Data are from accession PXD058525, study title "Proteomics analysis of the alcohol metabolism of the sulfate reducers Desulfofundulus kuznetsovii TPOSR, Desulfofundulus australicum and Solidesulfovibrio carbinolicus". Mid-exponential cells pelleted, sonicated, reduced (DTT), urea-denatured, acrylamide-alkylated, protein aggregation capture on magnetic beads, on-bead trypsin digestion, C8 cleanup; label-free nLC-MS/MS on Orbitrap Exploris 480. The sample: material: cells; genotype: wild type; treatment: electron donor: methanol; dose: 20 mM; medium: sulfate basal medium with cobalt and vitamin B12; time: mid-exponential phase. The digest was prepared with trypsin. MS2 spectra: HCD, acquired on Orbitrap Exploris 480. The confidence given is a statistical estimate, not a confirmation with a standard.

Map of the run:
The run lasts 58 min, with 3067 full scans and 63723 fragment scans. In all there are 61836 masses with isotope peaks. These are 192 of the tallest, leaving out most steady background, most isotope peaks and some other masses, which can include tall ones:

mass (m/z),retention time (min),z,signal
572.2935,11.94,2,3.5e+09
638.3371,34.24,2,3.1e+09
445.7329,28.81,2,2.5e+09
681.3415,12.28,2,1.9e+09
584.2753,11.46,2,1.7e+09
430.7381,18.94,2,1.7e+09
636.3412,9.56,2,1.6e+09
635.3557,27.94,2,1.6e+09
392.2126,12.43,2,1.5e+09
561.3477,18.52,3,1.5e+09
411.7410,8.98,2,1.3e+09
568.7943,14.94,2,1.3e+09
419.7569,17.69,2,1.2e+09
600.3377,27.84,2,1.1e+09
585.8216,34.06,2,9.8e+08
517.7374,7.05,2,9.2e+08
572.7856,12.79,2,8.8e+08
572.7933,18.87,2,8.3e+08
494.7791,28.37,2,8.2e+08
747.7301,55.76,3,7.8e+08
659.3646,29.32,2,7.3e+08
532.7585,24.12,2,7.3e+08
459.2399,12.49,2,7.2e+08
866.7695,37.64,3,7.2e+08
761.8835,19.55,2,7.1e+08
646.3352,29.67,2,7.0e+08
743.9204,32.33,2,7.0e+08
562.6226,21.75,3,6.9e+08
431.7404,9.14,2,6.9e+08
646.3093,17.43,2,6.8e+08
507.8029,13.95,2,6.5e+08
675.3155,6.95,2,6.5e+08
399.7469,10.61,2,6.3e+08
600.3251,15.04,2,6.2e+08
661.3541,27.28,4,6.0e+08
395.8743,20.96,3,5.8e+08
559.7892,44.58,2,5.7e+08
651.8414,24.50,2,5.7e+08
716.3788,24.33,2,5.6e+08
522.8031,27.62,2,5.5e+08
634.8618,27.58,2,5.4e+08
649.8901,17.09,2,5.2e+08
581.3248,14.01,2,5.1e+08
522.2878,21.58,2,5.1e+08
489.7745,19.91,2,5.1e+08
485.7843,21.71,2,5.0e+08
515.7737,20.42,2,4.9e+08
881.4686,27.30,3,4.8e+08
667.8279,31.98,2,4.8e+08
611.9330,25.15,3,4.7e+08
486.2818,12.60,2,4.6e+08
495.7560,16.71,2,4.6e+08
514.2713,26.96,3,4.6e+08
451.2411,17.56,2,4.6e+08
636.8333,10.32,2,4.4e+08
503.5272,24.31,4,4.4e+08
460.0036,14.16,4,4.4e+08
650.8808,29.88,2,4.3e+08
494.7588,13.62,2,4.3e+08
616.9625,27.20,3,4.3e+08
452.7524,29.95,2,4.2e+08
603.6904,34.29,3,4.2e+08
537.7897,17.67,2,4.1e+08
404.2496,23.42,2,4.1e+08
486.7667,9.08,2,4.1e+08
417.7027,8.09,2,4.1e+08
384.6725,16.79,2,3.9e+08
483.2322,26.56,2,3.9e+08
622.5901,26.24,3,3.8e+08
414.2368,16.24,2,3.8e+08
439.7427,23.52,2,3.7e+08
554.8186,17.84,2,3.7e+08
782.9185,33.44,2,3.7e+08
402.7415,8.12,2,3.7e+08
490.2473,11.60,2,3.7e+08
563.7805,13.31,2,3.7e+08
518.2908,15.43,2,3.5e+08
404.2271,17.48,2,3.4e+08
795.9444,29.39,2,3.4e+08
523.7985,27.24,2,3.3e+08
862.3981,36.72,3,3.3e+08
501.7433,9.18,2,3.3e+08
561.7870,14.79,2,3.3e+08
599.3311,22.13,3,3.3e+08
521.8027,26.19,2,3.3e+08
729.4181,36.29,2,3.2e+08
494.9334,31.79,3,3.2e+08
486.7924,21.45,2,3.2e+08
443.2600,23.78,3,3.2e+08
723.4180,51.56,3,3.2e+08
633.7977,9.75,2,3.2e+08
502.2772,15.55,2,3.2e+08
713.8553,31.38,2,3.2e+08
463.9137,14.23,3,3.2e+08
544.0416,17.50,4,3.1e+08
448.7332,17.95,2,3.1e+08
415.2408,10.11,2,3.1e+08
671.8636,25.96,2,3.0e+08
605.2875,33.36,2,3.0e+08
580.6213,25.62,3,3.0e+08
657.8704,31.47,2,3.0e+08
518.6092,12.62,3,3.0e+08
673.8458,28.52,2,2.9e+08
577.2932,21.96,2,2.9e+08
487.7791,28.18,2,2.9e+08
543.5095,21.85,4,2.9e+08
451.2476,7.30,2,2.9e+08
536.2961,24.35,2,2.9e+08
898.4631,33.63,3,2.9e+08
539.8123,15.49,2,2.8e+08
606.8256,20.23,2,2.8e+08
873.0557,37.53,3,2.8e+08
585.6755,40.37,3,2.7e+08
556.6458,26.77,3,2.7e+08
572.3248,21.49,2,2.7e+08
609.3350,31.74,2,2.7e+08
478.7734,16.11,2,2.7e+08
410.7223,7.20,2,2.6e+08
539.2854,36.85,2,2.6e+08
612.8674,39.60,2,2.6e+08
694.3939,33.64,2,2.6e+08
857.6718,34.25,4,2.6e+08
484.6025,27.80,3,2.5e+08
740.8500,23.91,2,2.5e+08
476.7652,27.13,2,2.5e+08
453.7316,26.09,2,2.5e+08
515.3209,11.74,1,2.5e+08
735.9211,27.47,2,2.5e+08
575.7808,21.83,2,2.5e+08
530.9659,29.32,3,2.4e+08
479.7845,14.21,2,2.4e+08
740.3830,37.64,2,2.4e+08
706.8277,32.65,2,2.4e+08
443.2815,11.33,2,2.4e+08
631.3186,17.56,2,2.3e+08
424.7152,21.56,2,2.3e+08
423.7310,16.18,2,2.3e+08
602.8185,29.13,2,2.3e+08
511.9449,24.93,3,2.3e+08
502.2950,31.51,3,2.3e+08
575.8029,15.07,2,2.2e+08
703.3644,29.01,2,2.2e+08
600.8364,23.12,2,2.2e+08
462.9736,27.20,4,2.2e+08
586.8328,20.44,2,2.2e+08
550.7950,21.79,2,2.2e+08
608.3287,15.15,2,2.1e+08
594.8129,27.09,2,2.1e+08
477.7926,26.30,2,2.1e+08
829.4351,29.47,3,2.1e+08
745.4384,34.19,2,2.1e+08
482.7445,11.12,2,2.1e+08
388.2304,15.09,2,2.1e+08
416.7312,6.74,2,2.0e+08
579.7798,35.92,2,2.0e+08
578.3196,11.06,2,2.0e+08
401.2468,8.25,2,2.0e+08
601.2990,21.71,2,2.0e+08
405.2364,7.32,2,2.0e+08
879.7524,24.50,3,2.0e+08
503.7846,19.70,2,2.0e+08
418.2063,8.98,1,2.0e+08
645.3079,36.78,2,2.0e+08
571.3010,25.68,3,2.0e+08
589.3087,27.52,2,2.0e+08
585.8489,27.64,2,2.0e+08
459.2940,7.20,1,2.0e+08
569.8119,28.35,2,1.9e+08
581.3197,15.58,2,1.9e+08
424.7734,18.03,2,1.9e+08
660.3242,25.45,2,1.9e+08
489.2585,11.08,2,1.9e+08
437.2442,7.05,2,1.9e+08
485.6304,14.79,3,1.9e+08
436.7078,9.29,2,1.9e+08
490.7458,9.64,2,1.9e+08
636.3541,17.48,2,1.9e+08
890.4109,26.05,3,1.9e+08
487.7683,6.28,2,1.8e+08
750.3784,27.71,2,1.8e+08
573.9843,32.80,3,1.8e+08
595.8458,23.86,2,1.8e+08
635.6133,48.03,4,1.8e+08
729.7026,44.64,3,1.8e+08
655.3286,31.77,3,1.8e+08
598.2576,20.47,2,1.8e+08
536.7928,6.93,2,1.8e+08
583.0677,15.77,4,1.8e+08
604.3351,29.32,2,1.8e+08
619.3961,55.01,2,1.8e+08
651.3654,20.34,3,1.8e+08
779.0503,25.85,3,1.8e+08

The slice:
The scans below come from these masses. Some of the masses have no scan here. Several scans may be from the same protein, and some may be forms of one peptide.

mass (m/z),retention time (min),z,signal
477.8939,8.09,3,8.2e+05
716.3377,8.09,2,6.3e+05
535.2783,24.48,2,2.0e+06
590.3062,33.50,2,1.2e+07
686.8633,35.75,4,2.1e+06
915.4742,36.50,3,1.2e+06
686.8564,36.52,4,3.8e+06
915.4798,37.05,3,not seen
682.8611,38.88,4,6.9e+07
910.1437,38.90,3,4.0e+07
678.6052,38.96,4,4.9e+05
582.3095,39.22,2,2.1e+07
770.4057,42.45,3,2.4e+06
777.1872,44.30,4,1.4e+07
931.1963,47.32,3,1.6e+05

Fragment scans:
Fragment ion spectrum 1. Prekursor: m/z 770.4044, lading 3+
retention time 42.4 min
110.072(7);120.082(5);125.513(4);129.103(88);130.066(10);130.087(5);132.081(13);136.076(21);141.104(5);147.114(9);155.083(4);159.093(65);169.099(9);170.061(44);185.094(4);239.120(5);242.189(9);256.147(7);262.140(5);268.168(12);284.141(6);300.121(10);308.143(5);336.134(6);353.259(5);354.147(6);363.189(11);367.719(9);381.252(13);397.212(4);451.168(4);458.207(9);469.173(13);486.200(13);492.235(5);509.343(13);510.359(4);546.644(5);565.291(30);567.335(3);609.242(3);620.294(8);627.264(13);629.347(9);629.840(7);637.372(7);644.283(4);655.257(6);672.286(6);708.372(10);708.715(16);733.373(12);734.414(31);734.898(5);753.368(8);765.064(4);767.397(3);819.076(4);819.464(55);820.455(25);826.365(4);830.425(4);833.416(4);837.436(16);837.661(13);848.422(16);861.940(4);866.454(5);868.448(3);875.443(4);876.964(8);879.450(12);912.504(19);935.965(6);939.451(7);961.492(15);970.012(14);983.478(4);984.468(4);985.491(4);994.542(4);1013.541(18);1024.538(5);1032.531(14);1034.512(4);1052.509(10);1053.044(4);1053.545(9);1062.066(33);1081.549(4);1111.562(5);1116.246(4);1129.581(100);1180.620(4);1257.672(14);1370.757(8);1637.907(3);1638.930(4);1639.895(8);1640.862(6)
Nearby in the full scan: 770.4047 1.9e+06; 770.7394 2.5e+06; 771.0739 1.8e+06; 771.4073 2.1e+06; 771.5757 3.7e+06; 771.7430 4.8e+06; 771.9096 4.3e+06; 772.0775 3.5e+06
Top candidate: WPSDWPGLLKPALDIQETDK [very strong]
From: Hsp20/alpha crystallin family protein (C3Y92_06030, A0A4V0YQM5, Solidesulfovibrio carbinolicus)
Marked peaks: y1 (147.114) | y2 (262.140) | y3 (363.189) | y4 (492.235) | y5 (620.294) | y6 (733.373) | y7 (848.422) | y8 (961.492) | y9 (1032.531) | y10 (1129.581) | y10(2+) (565.291) | y11 (1257.672) | y11(2+) (629.347) | y12 (1370.757) | y15 (1637.907) | y15(2+) (819.464) | y16(2+) (912.504) | y17(2+) (970.012) | y18(2+) (1013.541) | y19(2+) (1062.066) | y19(3+) (708.372) | b2 (284.141) | b4 (486.200) | b5 (672.286) | b7 (826.365) | b8 (939.451) | b9 (1052.509) | b10 (1180.620) | b18(2+) (1024.538) | y1-H2O (129.103) | y1-NH3 (130.087) | y10-H2O (1111.562) | y19-H2O(2+) (1053.044) | y19-NH3(2+) (1053.545) | b9-H2O (1034.512) | a2 (256.147) | a4 (458.207) | a5 (644.283) | int(PA-CO) (141.104) | int(PG) (155.083) | int(PA) (169.099) | int(PS) (185.094) | int(LK) (242.189) | int(PGL) (268.168) | int(PSD) (300.121) | int(PGLL) (381.252) | int(PALD) (397.212) | W immonium (159.093)

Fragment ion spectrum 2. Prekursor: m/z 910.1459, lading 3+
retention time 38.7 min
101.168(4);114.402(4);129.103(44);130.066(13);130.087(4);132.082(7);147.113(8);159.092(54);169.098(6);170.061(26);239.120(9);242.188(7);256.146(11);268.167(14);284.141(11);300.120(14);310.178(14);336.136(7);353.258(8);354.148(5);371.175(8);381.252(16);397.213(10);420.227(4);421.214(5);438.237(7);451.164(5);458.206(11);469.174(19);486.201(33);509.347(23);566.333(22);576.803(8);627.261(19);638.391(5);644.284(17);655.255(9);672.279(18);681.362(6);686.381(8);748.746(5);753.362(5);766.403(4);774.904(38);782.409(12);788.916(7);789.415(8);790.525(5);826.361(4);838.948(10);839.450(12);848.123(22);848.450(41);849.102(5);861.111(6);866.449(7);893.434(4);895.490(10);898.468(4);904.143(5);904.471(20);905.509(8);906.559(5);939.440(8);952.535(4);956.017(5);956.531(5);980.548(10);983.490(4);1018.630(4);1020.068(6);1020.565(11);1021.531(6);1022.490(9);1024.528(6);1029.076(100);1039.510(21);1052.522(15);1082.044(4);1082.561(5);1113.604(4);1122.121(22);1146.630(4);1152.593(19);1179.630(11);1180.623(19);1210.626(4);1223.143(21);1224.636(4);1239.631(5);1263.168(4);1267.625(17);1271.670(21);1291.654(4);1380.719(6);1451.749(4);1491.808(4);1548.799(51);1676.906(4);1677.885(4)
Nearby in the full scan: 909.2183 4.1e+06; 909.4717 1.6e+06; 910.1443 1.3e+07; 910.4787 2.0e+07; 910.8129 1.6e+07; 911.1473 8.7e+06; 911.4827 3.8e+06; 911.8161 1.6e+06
Against scan 1, this peptide measures about 419.22 Da heavier. Shared peaks include scan 1's b4, b5, b7, b8, b9, b10, b18(2+) and y1. Moved by the same mass: scan 1's y2 to 681.362 (y5 here), y3 to 782.409 (y6 here), y5 to 1039.510 (y8 here), y6 to 1152.593 (y9 here), y7 to 1267.625 (y10 here).
Top candidate: WPSDWPGLLKPALDIQETDKQYK [very strong]
From: Hsp20/alpha crystallin family protein (C3Y92_06030, A0A4V0YQM5, Solidesulfovibrio carbinolicus)
Marked peaks: y1 (147.113) | y2 (310.178) | y3 (438.237) | y4 (566.333) | y5 (681.362) | y6 (782.409) | y8 (1039.510) | y9 (1152.593) | y9(2+) (576.803) | y10 (1267.625) | y11 (1380.719) | y12 (1451.749) | y13 (1548.799) | y13(2+) (774.904) | y14 (1676.906) | y14(2+) (838.948) | y15(2+) (895.490) | y17(2+) (980.548) | y18(2+) (1029.076) | y19(2+) (1122.121) | y20(2+) (1179.630) | y21(2+) (1223.143) | y22(2+) (1271.670) | b2 (284.141) | b3 (371.175) | b4 (486.201) | b5 (672.279) | b7 (826.361) | b8 (939.440) | b9 (1052.522) | b10 (1180.623) | b14(2+) (788.916) | b18(2+) (1024.528) | b19(2+) (1082.044) | b22(2+) (1291.654) | y1-H2O (129.103) | y1-NH3 (130.087) | y3-H2O (420.227) | y3-NH3 (421.214) | y7-H2O (893.434) | y8-NH3 (1022.490) | y18-H2O(2+) (1020.068) | y18-NH3(2+) (1020.565) | y19-NH3(2+) (1113.604) | y22-NH3(2+) (1263.168) | a2 (256.146) | a4 (458.206) | a5 (644.284) | precursor-H2O(3+) (904.143) | precursor-NH3(3+) (904.471) | int(PA) (169.098) | int(LK) (242.188) | int(PGL) (268.167) | int(PSD) (300.120) | int(PGLL) (381.252) | int(PALD) (397.213) | int(PGLLK) (509.347) | W immonium (159.092) | b14(2+) M+1 (789.415) | y14(2+) M+1 (839.450)

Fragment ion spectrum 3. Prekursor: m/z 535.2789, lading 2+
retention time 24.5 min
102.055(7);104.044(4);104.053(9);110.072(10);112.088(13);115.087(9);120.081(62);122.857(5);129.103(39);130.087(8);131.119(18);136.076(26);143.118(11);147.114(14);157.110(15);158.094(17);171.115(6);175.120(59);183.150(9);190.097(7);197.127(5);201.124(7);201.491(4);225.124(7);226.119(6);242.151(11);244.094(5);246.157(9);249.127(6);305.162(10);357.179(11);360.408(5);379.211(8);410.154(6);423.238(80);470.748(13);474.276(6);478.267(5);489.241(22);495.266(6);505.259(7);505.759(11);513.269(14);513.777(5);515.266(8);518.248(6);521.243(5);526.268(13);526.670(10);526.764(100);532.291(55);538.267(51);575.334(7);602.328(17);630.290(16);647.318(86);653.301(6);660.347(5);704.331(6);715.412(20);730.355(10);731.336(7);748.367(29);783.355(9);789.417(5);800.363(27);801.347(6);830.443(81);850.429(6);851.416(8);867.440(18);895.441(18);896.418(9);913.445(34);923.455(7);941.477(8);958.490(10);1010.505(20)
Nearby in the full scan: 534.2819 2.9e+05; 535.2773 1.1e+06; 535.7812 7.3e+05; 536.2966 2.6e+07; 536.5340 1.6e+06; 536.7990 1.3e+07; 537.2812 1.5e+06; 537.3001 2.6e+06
Top candidate: RLFDDTFR [very strong]
From: Hsp20/alpha crystallin family protein (C3Y92_06030, A0A4V0YQM5, Solidesulfovibrio carbinolicus)
Marked peaks: y1 (175.120) | y3 (423.238) | y4 (538.267) | y6 (800.363) | y7 (913.445) | b4 (532.291) | b5 (647.318) | b6 (748.367) | b7 (895.441) | y1-H2O (157.110) | y1-NH3 (158.094) | y2-NH3 (305.162) | y4-NH3 (521.243) | y7-NH3 (896.418) | b4-NH3 (515.266) | b5-NH3 (630.290) | b6-H2O (730.355) | b6-NH3 (731.336) | a7 (867.440) | precursor-H2O(2+) (526.268) | precursor-NH3(2+) (526.764) | int(TF) (249.127) | R-NH3 immonium (112.088) | F immonium (120.081)

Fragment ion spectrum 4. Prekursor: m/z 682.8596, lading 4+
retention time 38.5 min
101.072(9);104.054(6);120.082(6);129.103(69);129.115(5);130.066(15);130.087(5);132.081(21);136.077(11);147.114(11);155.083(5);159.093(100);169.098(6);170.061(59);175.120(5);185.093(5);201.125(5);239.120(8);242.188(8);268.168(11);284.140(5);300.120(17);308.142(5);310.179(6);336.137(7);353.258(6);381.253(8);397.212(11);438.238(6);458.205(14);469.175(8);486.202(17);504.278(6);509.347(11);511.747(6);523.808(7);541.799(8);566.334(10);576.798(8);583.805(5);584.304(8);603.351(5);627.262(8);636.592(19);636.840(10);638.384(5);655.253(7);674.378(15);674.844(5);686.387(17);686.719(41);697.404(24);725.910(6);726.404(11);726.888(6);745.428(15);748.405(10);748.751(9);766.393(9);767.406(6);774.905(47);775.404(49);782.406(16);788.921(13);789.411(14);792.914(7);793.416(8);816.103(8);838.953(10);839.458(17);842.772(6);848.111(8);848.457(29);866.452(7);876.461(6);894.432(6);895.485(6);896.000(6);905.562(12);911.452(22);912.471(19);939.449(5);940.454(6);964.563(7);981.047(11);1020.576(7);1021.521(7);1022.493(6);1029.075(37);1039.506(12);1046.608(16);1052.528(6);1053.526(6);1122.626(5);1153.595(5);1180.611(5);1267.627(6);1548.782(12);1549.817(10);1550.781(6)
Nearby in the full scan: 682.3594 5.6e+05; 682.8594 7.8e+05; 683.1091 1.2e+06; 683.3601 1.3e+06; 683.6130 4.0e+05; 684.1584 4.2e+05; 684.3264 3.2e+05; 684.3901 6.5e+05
Same neutral mass as scan 2, in a different charge state and at about the same time. Recurring here: scan 2's y8, y9(2+), y10, y13, y13(2+), y14(2+), y15(2+) and y18(2+).
Top candidate: WPSDWPGLLKPALDIQETDKQYK [very strong]
From: Hsp20/alpha crystallin family protein (C3Y92_06030, A0A4V0YQM5, Solidesulfovibrio carbinolicus)
Marked peaks: y1 (147.114) | y2 (310.179) | y3 (438.238) | y4 (566.334) | y6 (782.406) | y7 (911.452) | y8 (1039.506) | y9(2+) (576.798) | y10 (1267.627) | y13 (1548.782) | y13(2+) (774.905) | y14(2+) (838.953) | y15(2+) (895.485) | y18(2+) (1029.075) | y18(3+) (686.387) | y19(3+) (748.405) | y22(3+) (848.111) | b2 (284.140) | b4 (486.202) | b8 (939.449) | b9 (1052.528) | b10 (1180.611) | b14(2+) (788.921) | y1-H2O (129.103) | y1-NH3 (130.087) | y7-NH3 (894.432) | y8-NH3 (1022.493) | y8-NH3(2+) (511.747) | y13-NH3(2+) (766.393) | y18-NH3(2+) (1020.576) | a4 (458.205) | int(PGL) (268.168) | int(PSD) (300.120) | int(PGLL) (381.253) | int(PALD) (397.212) | int(PGLLK) (509.347) | Q immonium (101.072) | Y immonium (136.077) | W immonium (159.093) | y18(3+) M+1 (686.719) | y13(2+) M+1 (775.404) | y14(2+) M+1 (839.458) | b8 M+1 (940.454) | b9 M+1 (1053.526)
Further peaks fit a co-eluting peptide: NEWANNVGGETMAAVIESR (3+, m/z 683.33): y1 (175.120) | y4 (504.278) | y5 (603.351) | y7 (745.428) | y8 (876.461)

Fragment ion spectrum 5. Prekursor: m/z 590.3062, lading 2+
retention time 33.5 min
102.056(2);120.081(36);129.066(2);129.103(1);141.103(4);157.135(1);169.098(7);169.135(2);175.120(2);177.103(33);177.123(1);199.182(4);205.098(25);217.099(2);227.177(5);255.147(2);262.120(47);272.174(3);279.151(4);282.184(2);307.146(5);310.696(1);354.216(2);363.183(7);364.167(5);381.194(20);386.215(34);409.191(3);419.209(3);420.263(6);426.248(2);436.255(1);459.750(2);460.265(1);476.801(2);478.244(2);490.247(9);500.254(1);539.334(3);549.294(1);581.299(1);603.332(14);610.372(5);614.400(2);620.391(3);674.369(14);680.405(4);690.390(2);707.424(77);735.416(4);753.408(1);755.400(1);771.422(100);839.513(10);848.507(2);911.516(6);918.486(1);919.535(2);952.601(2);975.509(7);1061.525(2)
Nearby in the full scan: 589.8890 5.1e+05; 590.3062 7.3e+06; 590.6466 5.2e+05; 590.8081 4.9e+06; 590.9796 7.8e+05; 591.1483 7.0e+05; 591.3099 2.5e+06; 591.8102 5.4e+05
Top candidate: GFGFPALAM[Oxidation]PR [very strong]
From: Hsp20/alpha crystallin family protein (C3Y92_06030, A0A4V0YQM5, Solidesulfovibrio carbinolicus)
Marked peaks: y1 (175.120) | y2 (272.174) | y3 (419.209) | y4 (490.247) | y5 (603.332) | y6 (674.369) | y7 (771.422) | y7(2+) (386.215) | y8 (918.486) | y8(2+) (459.750) | y9 (975.509) | b2 (205.098) | b3 (262.120) | b4 (409.191) | y2-NH3 (255.147) | y4-CH4SO (426.248) | y5-CH4SO (539.334) | y6-CH4SO (610.372) | y7-CH4SO (707.424) | y7-CH4SO(2+) (354.216) | y9-CH4SO (911.516) | a2 (177.103) | a4 (381.194) | precursor-H2O(2+) (581.299) | int(PA-CO) (141.103) | int(PA) (169.098) | int(PAL) (282.184) | int(PALAM[Oxidation]) (500.254) | F immonium (120.081)

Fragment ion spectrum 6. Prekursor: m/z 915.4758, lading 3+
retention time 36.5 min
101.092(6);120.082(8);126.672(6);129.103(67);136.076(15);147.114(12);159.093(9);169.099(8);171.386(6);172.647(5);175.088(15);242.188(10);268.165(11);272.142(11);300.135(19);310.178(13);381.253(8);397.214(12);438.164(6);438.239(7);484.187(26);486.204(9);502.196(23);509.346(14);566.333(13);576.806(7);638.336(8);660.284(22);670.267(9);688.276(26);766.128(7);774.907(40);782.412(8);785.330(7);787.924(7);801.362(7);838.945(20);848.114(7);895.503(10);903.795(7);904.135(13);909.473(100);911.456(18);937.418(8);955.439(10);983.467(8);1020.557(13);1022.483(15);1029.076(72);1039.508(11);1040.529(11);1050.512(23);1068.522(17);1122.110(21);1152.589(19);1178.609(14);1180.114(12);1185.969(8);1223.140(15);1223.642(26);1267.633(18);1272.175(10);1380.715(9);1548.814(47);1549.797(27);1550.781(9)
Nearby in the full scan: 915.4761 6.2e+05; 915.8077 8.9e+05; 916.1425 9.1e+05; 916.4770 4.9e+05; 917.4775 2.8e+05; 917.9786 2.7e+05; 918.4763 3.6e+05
Relative to scan 2, the neutral mass is about 15.99 Da heavier. Recurring here: scan 2's y11, y13, y13(2+), y14(2+), y15(2+), y18(2+), y19(2+) and y21(2+). Shifted by that mass: scan 2's b2 to 300.135, b4 to 502.196, b5 to 688.276, b8 to 955.439, b9 to 1068.522.
Top candidate: W[Oxidation]PSDWPGLLKPALDIQETDKQYK [moderate]; alternatively WP[Oxidation]SDWPGLLKPALDIQETDKQYK [very weak]
From: Hsp20/alpha crystallin family protein (C3Y92_06030, A0A4V0YQM5, Solidesulfovibrio carbinolicus), if the peptide is right
Marked peaks (top candidate): y1 (147.114) | y2 (310.178) | y3 (438.239) | y4 (566.333) | y6 (782.412) | y7 (911.456) | y8 (1039.508) | y9 (1152.589) | y9(2+) (576.806) | y10 (1267.633) | y11 (1380.715) | y13 (1548.814) | y13(2+) (774.907) | y14(2+) (838.945) | y15(2+) (895.503) | y18(2+) (1029.076) | y19(2+) (1122.110) | y21(2+) (1223.140) | y22(3+) (848.114) | b2 (300.135) | b4 (502.196) | b5 (688.276) | b6 (785.330) | b8 (955.439) | b9 (1068.522) | y1-H2O (129.103) | y8-NH3 (1022.483) | y18-NH3(2+) (1020.557) | b4-H2O (484.187) | b5-H2O (670.267) | b8-H2O (937.418) | b9-H2O (1050.512) | b10-H2O (1178.609) | b11-H2O(2+) (638.336) | b14-H2O(2+) (787.924) | a1 (175.088) | a2 (272.142) | a5 (660.284) | a9 (1040.529) | precursor-H2O(3+) (909.473) | int(PA) (169.099) | int(LK) (242.188) | int(PGL) (268.165) | int(PGLL) (381.253) | int(PALD) (397.214) | int(PSDW) (486.204) | int(PGLLK) (509.346) | Y immonium (136.076) | W immonium (159.093) | y21(2+) M+1 (1223.642)

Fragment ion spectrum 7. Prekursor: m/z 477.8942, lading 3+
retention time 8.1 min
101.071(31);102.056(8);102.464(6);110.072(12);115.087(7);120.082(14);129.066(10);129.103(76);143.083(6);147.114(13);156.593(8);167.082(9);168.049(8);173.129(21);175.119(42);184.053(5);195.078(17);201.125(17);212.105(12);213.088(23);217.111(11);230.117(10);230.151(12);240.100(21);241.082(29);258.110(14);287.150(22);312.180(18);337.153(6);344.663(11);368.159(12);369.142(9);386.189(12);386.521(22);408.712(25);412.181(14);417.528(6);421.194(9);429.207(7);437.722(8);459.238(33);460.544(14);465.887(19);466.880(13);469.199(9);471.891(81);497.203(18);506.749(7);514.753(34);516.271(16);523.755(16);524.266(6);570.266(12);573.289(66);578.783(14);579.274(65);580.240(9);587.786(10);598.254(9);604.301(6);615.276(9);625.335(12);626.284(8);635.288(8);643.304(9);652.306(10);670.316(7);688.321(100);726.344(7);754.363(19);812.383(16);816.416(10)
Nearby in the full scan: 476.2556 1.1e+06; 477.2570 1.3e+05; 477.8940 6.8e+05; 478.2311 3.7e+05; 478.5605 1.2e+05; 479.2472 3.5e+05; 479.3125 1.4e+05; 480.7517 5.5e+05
Top candidate: QEQETKDGGFHR [very strong]
From: Hsp20/alpha crystallin family protein (C3Y92_06030, A0A4V0YQM5, Solidesulfovibrio carbinolicus)
Marked peaks: y1 (175.119) | y2 (312.180) | y2(2+) (156.593) | y4 (516.271) | y5 (573.289) | y5(2+) (287.150) | y6 (688.321) | y6(2+) (344.663) | y7 (816.416) | y7(2+) (408.712) | y9(2+) (523.755) | y10(2+) (587.786) | y11(2+) (652.306) | b2 (258.110) | y6-H2O (670.316) | y9-H2O(2+) (514.753) | y10-H2O(2+) (578.783) | y10-NH3(2+) (579.274) | y11-H2O(2+) (643.304) | b2-H2O (240.100) | b2-NH3 (241.082) | b3-H2O (368.159) | b3-NH3 (369.142) | b4-H2O (497.203) | b5-H2O (598.254) | b6-H2O (726.344) | b7-H2O(2+) (421.194) | a1 (101.071) | a2 (230.117) | precursor-H2O(3+) (471.891) | int(TK) (230.151) | E immonium (102.056) | H immonium (110.072) | F immonium (120.082)

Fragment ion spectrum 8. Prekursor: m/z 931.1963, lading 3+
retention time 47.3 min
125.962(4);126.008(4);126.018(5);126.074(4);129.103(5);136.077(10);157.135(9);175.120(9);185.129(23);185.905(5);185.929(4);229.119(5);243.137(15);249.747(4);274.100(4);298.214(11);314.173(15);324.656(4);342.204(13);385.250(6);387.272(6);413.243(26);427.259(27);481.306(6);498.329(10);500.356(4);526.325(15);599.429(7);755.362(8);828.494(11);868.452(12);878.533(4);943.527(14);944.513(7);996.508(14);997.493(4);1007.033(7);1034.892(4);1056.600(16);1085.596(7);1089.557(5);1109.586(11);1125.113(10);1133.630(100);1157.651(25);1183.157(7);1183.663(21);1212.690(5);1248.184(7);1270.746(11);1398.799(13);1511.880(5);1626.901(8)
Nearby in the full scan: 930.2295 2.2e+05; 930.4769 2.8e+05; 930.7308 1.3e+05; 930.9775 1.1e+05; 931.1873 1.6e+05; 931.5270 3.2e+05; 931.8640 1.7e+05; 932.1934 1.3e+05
Top candidate: IALEVPGVEEKDIQITLDNDVLLVR [very strong]
From: Hsp20/alpha crystallin family protein (C3Y92_06030, A0A4V0YQM5, Solidesulfovibrio carbinolicus)
Marked peaks: y1 (175.120) | y3 (387.272) | y4 (500.356) | y5 (599.429) | y7 (828.494) | y8 (943.527) | y9 (1056.600) | y10 (1157.651) | y11 (1270.746) | y12 (1398.799) | y13 (1511.880) | y14 (1626.901) | y17(2+) (1007.033) | y20(2+) (1133.630) | y21(2+) (1183.157) | b2 (185.129) | b3 (298.214) | b4 (427.259) | b5 (526.325) | y20-NH3(2+) (1125.113) | a2 (157.135) | a5 (498.329) | int(EV) (229.119) | int(LE) (243.137) | int(ALE) (314.173) | int(LEV) (342.204) | int(ALEV) (413.243)

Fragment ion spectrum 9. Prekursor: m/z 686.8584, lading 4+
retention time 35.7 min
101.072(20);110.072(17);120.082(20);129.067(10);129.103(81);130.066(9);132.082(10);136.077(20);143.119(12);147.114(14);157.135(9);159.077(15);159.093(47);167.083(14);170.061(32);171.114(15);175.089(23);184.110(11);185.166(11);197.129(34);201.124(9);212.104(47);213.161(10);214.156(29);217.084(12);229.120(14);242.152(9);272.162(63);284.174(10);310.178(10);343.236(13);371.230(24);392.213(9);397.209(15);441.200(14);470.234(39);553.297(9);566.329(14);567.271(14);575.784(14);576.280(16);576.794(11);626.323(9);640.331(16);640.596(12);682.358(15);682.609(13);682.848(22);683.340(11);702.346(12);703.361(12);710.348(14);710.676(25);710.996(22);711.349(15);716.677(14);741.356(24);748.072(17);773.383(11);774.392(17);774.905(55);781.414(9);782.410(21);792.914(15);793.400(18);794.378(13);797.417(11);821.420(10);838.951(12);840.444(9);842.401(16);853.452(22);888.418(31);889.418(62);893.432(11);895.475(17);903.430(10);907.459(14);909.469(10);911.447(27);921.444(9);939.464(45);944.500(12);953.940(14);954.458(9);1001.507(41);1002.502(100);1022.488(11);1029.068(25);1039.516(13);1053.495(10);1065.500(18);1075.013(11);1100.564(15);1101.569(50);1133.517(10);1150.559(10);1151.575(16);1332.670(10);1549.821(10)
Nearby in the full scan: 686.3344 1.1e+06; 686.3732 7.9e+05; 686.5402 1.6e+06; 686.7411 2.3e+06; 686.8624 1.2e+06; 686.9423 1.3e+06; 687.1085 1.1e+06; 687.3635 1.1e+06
Top candidate: WPSDW[Oxidation]PGLLKPALDIQETDKQYK [weak]; alternatively W[Oxidation]PSDWPGLLKPALDIQETDKQYK [very weak]; alternatively WPSDWP[Oxidation]GLLKPALDIQETDKQYK [very weak]; alternatively WP[Oxidation]SDWPGLLKPALDIQETDKQYK [very weak]
From: Hsp20/alpha crystallin family protein (C3Y92_06030, A0A4V0YQM5, Solidesulfovibrio carbinolicus), if the peptide is right
Marked peaks (top candidate): y1 (147.114) | y2 (310.178) | y4 (566.329) | y6 (782.410) | y7 (911.447) | y8 (1039.516) | y9(2+) (576.794) | y13(2+) (774.905) | y14(2+) (838.951) | y15(2+) (895.475) | y18(2+) (1029.068) | y22(4+) (640.331) | b12(2+) (682.848) | b15(2+) (853.452) | y1-H2O (129.103) | y7-H2O (893.432) | y8-NH3 (1022.488) | precursor-H2O(4+) (682.358) | precursor-NH3(4+) (682.609) | Q immonium (101.072) | Y immonium (136.077) | W immonium (159.093)

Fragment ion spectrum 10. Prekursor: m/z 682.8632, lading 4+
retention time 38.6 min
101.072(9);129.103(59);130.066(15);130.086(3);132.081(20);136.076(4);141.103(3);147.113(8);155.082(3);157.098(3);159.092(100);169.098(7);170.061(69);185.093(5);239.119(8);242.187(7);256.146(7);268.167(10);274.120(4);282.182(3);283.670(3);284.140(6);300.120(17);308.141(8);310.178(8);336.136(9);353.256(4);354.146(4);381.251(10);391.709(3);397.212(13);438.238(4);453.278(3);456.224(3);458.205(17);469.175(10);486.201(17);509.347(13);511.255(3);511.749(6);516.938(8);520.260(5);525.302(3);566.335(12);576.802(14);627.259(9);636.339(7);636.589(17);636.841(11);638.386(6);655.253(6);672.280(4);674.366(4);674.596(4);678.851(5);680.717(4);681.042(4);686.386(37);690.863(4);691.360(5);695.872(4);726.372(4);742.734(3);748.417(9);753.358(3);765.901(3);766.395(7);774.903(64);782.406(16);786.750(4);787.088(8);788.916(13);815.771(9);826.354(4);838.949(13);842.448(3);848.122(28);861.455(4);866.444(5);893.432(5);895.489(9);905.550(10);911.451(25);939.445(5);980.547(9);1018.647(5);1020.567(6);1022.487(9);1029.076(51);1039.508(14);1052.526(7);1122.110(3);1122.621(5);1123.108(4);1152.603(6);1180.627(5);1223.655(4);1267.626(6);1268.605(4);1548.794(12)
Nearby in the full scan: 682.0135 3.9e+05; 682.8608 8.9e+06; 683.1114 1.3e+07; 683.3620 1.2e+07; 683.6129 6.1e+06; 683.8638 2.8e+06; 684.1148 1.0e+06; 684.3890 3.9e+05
The same neutral mass as scan 2, at another charge and at about the same time. The peaks in common include that scan's y10, y13, y13(2+), y14(2+), y15(2+), y17(2+), y18(2+) and y19(2+).
Top candidate: WPSDWPGLLKPALDIQETDKQYK [very strong]
From: Hsp20/alpha crystallin family protein (C3Y92_06030, A0A4V0YQM5, Solidesulfovibrio carbinolicus)
Marked peaks: y1 (147.113) | y2 (310.178) | y3 (438.238) | y4 (566.335) | y4(2+) (283.670) | y6 (782.406) | y6(2+) (391.709) | y7 (911.451) | y7(2+) (456.224) | y8 (1039.508) | y8(2+) (520.260) | y9 (1152.603) | y9(2+) (576.802) | y10 (1267.626) | y11(2+) (690.863) | y12(2+) (726.372) | y13 (1548.794) | y13(2+) (774.903) | y13(3+) (516.938) | y14(2+) (838.949) | y15(2+) (895.489) | y17(2+) (980.547) | y18(2+) (1029.076) | y18(3+) (686.386) | y19(2+) (1122.110) | y19(3+) (748.417) | y20(3+) (786.750) | y21(3+) (815.771) | y22(3+) (848.122) | y22(4+) (636.339) | b2 (284.140) | b4 (486.201) | b5 (672.280) | b7 (826.354) | b8 (939.445) | b9 (1052.526) | b10 (1180.627) | b14(2+) (788.916) | b22(3+) (861.455) | y1-H2O (129.103) | y1-NH3 (130.086) | y7-H2O (893.432) | y8-NH3 (1022.487) | y8-H2O(2+) (511.255) | y8-NH3(2+) (511.749) | y13-H2O(2+) (765.901) | y13-NH3(2+) (766.395) | y18-NH3(2+) (1020.567) | a2 (256.146) | a4 (458.205) | int(PA-CO) (141.103) | int(PG) (155.082) | int(PS-CO) (157.098) | int(PA) (169.098) | int(PS) (185.093) | int(LK) (242.187) | int(PGL) (268.167) | int(PAL) (282.182) | int(PSD) (300.120) | int(PGLL) (381.251) | int(PALD) (397.212) | int(PGLLK) (509.347) | Q immonium (101.072) | Y immonium (136.076) | W immonium (159.092) | y22(4+) M+1 (636.589) | y22(4+) M+2 (636.841) | y11(2+) M+1 (691.360) | y20(3+) M+1 (787.088) | y19(2+) M+1 (1122.621)

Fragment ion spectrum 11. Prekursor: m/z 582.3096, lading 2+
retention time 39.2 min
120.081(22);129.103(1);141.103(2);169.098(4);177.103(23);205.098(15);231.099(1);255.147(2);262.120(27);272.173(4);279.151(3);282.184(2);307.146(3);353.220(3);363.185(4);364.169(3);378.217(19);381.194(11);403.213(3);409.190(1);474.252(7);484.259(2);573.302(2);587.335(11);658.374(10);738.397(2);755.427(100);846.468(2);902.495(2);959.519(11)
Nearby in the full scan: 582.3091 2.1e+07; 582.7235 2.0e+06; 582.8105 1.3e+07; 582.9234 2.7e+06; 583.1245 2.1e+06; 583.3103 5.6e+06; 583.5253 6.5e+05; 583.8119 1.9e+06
Compared with scan 5, this peptide measures about 15.99 Da lighter. Recurring here: that scan's b2, b3, b4 and y2. Shifted by that mass: scan 5's y3 to 403.213, y4 to 474.252, y5 to 587.335, y6 to 658.374, y7 to 755.427.
Top candidate: GFGFPALAMPR [very strong]
From: Hsp20/alpha crystallin family protein (C3Y92_06030, A0A4V0YQM5, Solidesulfovibrio carbinolicus)
Marked peaks: y2 (272.173) | y3 (403.213) | y4 (474.252) | y5 (587.335) | y6 (658.374) | y7 (755.427) | y7(2+) (378.217) | y8 (902.495) | y9 (959.519) | b2 (205.098) | b3 (262.120) | b4 (409.190) | y2-NH3 (255.147) | y7-NH3 (738.397) | a2 (177.103) | a4 (381.194) | precursor-H2O(2+) (573.302) | int(PA-CO) (141.103) | int(PA) (169.098) | int(PAL) (282.184) | int(PALA) (353.220) | int(PALAM) (484.259) | F immonium (120.081)

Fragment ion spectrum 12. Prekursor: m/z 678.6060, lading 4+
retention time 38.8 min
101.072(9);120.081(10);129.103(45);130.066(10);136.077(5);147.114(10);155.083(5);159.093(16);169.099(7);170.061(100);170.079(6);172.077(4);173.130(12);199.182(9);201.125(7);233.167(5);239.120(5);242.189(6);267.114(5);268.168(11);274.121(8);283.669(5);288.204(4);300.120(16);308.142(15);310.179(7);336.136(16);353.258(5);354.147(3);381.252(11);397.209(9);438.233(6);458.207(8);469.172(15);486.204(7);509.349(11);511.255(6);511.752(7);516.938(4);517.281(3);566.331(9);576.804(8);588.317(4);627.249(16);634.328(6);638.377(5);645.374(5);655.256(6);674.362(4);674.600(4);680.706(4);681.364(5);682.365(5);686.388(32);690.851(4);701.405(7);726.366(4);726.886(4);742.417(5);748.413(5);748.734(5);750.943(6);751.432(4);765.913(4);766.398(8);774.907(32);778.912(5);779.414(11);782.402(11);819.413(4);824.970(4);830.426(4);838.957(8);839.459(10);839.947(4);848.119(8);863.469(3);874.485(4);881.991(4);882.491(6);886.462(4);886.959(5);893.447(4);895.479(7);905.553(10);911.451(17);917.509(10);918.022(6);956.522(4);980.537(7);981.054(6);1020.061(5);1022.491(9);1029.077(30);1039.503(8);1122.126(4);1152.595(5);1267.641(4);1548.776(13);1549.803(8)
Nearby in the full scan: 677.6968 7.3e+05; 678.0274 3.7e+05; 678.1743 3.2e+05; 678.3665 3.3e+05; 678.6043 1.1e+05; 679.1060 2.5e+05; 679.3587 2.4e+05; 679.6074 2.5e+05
Top candidate: none found

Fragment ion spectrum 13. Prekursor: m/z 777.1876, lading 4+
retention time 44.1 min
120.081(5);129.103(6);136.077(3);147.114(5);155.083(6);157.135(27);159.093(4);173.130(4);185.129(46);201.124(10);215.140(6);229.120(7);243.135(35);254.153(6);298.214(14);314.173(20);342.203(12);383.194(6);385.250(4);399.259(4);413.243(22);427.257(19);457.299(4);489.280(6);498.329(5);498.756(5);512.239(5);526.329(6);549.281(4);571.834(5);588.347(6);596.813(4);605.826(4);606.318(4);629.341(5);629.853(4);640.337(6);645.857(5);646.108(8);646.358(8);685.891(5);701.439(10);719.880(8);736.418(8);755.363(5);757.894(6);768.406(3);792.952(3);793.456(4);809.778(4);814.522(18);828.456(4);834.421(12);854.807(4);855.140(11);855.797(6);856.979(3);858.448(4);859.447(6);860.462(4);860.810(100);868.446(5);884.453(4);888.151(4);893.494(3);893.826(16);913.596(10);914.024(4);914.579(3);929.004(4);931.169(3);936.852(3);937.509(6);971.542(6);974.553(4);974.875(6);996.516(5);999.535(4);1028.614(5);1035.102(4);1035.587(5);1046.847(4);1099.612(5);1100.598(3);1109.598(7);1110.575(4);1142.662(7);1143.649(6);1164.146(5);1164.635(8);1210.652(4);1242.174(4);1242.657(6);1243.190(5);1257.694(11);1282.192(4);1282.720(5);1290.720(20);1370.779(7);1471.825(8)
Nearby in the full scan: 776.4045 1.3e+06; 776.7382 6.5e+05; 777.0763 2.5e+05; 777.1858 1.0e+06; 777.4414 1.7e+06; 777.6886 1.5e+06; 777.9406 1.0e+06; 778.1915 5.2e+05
Relative to scan 8, the neutral mass is about 314.15 Da heavier. Shared peaks include scan 8's b2, b3, b4 and b5. Moved by the same mass: that scan's y1 to 489.280 (y4 here), y3 to 701.439 (y6 here), y4 to 814.522 (y7 here), y5 to 913.596 (y8 here), y7 to 1142.662 (y10 here).
Top candidate: IALEVPGVEEKDIQITLDNDVLLVRGEK [very strong]
From: Hsp20/alpha crystallin family protein (C3Y92_06030, A0A4V0YQM5, Solidesulfovibrio carbinolicus)
Marked peaks: y1 (147.114) | y4 (489.280) | y5 (588.347) | y6 (701.439) | y7 (814.522) | y8 (913.596) | y8(2+) (457.299) | y9 (1028.614) | y10 (1142.662) | y10(2+) (571.834) | y11 (1257.694) | y11(2+) (629.341) | y12 (1370.779) | y12(2+) (685.891) | y13 (1471.825) | y13(2+) (736.418) | y14(2+) (792.952) | y15(2+) (856.979) | y18(2+) (1035.102) | y19(2+) (1099.612) | y20(2+) (1164.146) | y22(2+) (1242.174) | y22(3+) (828.456) | y23(2+) (1290.720) | y23(3+) (860.810) | y24(3+) (893.826) | y25(3+) (936.852) | y26(3+) (974.553) | b2 (185.129) | b3 (298.214) | b4 (427.257) | b5 (526.329) | y1-H2O (129.103) | y23-NH3(2+) (1282.192) | a2 (157.135) | a5 (498.329) | int(PG) (155.083) | int(EV-CO) (201.124) | int(IT) (215.140) | int(EV) (229.120) | int(LE) (243.135) | int(VPG) (254.153) | int(ALE) (314.173) | int(LEV) (342.203) | int(EVPG) (383.194) | int(ALEV) (413.243) | int(PGVEE) (512.239) | int(PGVEEK) (640.337) | y14(2+) M+1 (793.456)

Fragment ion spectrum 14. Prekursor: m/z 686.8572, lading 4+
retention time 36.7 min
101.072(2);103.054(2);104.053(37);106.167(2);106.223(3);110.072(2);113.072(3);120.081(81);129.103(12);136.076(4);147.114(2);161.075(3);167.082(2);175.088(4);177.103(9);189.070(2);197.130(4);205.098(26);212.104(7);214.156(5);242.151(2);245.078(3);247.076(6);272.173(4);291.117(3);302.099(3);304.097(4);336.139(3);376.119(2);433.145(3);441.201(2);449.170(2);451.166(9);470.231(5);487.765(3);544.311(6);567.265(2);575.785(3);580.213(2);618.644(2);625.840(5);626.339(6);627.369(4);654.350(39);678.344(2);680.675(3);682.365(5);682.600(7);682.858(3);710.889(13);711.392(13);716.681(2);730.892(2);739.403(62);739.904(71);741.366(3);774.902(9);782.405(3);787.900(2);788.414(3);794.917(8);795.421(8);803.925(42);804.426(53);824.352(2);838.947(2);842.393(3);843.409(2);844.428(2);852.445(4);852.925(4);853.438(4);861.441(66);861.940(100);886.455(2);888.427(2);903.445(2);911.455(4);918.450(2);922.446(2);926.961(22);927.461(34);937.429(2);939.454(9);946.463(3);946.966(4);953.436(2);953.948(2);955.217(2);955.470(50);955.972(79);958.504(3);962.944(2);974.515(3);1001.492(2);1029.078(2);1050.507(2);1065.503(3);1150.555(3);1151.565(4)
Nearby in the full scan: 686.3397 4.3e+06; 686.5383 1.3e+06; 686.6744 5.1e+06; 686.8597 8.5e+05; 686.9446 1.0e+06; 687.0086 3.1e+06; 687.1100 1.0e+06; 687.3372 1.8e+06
Top candidate: W[Oxidation]PSDWPGLLKPALDIQETDKQYK [very weak]; alternatively WPSDW[Oxidation]PGLLKPALDIQETDKQYK [very weak]; alternatively WPSDWP[Oxidation]GLLKPALDIQETDKQYK [very weak]
From: Hsp20/alpha crystallin family protein (C3Y92_06030, A0A4V0YQM5, Solidesulfovibrio carbinolicus), if the peptide is right
Marked peaks (top candidate): y1 (147.114) | y6 (782.405) | y7 (911.455) | y13(2+) (774.902) | y14(2+) (838.947) | y18(2+) (1029.078) | b12(2+) (682.858) | b13(2+) (739.403) | b15(2+) (853.438) | y1-H2O (129.103) | b7-H2O (824.352) | b8-H2O (937.429) | b9-H2O (1050.507) | b13-NH3(2+) (730.892) | b14-H2O(2+) (787.900) | b14-NH3(2+) (788.414) | a1 (175.088) | precursor-H2O(4+) (682.365) | precursor-NH3(4+) (682.600) | Q immonium (101.072) | Y immonium (136.076) | b13(2+) M+1 (739.904)

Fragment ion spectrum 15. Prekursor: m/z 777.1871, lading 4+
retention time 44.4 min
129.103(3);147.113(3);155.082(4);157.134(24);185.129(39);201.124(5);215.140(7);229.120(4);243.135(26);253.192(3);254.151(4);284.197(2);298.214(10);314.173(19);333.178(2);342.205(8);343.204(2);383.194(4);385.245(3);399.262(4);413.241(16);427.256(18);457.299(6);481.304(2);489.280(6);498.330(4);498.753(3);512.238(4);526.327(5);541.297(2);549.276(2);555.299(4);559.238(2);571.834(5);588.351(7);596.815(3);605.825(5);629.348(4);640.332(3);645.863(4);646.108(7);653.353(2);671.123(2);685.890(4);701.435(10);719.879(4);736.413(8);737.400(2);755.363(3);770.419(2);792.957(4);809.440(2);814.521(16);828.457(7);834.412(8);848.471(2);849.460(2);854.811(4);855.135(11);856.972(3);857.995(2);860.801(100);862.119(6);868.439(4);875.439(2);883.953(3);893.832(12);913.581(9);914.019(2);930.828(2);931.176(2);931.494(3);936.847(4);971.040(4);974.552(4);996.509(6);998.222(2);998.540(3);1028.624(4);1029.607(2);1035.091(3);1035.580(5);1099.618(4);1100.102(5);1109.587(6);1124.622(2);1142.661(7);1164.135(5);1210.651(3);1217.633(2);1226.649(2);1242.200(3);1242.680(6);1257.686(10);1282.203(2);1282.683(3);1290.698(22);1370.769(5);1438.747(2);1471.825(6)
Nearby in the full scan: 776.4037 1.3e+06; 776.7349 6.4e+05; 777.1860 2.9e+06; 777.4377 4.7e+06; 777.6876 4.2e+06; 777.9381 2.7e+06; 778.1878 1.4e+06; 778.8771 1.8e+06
The same precursor as scan 13 and at about the same time. Shared peaks include scan 13's y19(2+), y20(2+), y22(3+), y23(2+), y23(3+), y24(3+), y25(3+) and y26(3+).
Top candidate: IALEVPGVEEKDIQITLDNDVLLVRGEK [very strong]
From: Hsp20/alpha crystallin family protein (C3Y92_06030, A0A4V0YQM5, Solidesulfovibrio carbinolicus)
Marked peaks: y1 (147.113) | y3 (333.178) | y4 (489.280) | y5 (588.351) | y6 (701.435) | y7 (814.521) | y8 (913.581) | y8(2+) (457.299) | y9 (1028.624) | y10 (1142.661) | y10(2+) (571.834) | y11 (1257.686) | y11(2+) (629.348) | y12 (1370.769) | y12(2+) (685.890) | y13 (1471.825) | y13(2+) (736.413) | y14(2+) (792.957) | y17(2+) (971.040) | y18(2+) (1035.091) | y19(2+) (1099.618) | y20(2+) (1164.135) | y21(3+) (809.440) | y22(3+) (828.457) | y23(2+) (1290.698) | y23(3+) (860.801) | y24(3+) (893.832) | y25(3+) (936.847) | y26(3+) (974.552) | y27(3+) (998.222) | b2 (185.129) | b3 (298.214) | b4 (427.256) | b5 (526.327) | y1-H2O (129.103) | y15-NH3(2+) (848.471) | y23-NH3(2+) (1282.203) | a2 (157.134) | a4 (399.262) | a5 (498.330) | int(PG) (155.082) | int(EV-CO) (201.124) | int(IT) (215.140) | int(EV) (229.120) | int(LE) (243.135) | int(VPG) (254.151) | int(ALE) (314.173) | int(LEV) (342.205) | int(EVPG) (383.194) | int(ALEV) (413.241) | int(PGVEE) (512.238) | int(PGVEEK) (640.332)

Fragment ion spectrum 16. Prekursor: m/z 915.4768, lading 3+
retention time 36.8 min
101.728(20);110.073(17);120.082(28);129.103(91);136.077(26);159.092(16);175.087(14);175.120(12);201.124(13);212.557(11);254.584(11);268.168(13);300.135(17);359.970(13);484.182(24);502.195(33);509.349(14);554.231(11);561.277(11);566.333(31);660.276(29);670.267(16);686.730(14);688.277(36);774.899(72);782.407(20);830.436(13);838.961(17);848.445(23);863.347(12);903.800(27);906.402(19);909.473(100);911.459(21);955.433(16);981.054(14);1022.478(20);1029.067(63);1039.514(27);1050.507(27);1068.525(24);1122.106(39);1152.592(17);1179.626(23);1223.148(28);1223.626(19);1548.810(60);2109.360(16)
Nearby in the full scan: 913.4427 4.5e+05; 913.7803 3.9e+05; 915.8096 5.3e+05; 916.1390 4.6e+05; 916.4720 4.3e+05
Relative to scan 10, this peptide measures about 15.98 Da heavier. The peaks in common include scan 10's y7, y8, y9, y13, y13(2+), y14(2+), y18(2+) and y19(2+). Shifted by that mass: scan 10's b4 to 502.195, b5 to 688.277, b8 to 955.433, b9 to 1068.525.
Top candidate: W[Oxidation]PSDWPGLLKPALDIQETDKQYK [weak]; alternatively WP[Oxidation]SDWPGLLKPALDIQETDKQYK [very weak]
From: Hsp20/alpha crystallin family protein (C3Y92_06030, A0A4V0YQM5, Solidesulfovibrio carbinolicus), if the peptide is right
Marked peaks (top candidate): y4 (566.333) | y6 (782.407) | y7 (911.459) | y8 (1039.514) | y9 (1152.592) | y13 (1548.810) | y13(2+) (774.899) | y14(2+) (838.961) | y18(2+) (1029.067) | y19(2+) (1122.106) | y20(2+) (1179.626) | y21(2+) (1223.148) | b2 (300.135) | b4 (502.195) | b5 (688.277) | b8 (955.433) | b9 (1068.525) | y1-H2O (129.103) | y8-NH3 (1022.478) | y14-NH3(2+) (830.436) | b4-H2O (484.182) | b5-H2O (670.267) | b9-H2O (1050.507) | a1 (175.087) | precursor-H2O(3+) (909.473) | int(PGL) (268.168) | int(PGLLK) (509.349) | Y immonium (136.077) | W immonium (159.092)

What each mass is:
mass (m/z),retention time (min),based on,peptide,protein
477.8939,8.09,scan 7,QEQETKDGGFHR,Hsp20/alpha crystallin family protein (A0A4V0YQM5)
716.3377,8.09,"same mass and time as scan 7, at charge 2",QEQETKDGGFHR,Hsp20/alpha crystallin family protein (A0A4V0YQM5)
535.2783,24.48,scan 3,RLFDDTFR,Hsp20/alpha crystallin family protein (A0A4V0YQM5)
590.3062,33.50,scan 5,GFGFPALAM[Oxidation]PR,Hsp20/alpha crystallin family protein (A0A4V0YQM5)
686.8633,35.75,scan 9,WPSDW[Oxidation]PGLLKPALDIQETDKQYK (only a guess),"Hsp20/alpha crystallin family protein (A0A4V0YQM5), if the peptide is right"
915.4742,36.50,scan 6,W[Oxidation]PSDWPGLLKPALDIQETDKQYK (uncertain),"Hsp20/alpha crystallin family protein (A0A4V0YQM5), if the peptide is right"
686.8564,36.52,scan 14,W[Oxidation]PSDWPGLLKPALDIQETDKQYK (only a guess),"Hsp20/alpha crystallin family protein (A0A4V0YQM5), if the peptide is right"
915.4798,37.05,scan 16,W[Oxidation]PSDWPGLLKPALDIQETDKQYK (uncertain),"Hsp20/alpha crystallin family protein (A0A4V0YQM5), if the peptide is right"
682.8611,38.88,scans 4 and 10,WPSDWPGLLKPALDIQETDKQYK,Hsp20/alpha crystallin family protein (A0A4V0YQM5)
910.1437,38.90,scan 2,WPSDWPGLLKPALDIQETDKQYK,Hsp20/alpha crystallin family protein (A0A4V0YQM5)
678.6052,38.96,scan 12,not assigned,-
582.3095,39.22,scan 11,GFGFPALAMPR,Hsp20/alpha crystallin family protein (A0A4V0YQM5)
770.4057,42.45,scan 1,WPSDWPGLLKPALDIQETDK,Hsp20/alpha crystallin family protein (A0A4V0YQM5)
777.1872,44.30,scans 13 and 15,IALEVPGVEEKDIQITLDNDVLLVRGEK,Hsp20/alpha crystallin family protein (A0A4V0YQM5)
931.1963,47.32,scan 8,IALEVPGVEEKDIQITLDNDVLLVR,Hsp20/alpha crystallin family protein (A0A4V0YQM5)

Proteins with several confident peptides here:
- Scans 1, 2, 3, 4, 5, 7, 8, 10, 11, 13 and 15: 7 peptides of Hsp20/alpha crystallin family protein (C3Y92_06030, A0A4V0YQM5, Solidesulfovibrio carbinolicus). These scans cover residues 53-122 and 124-135 of its 189 residues. Scans 6, 9, 14 and 16 may belong here too.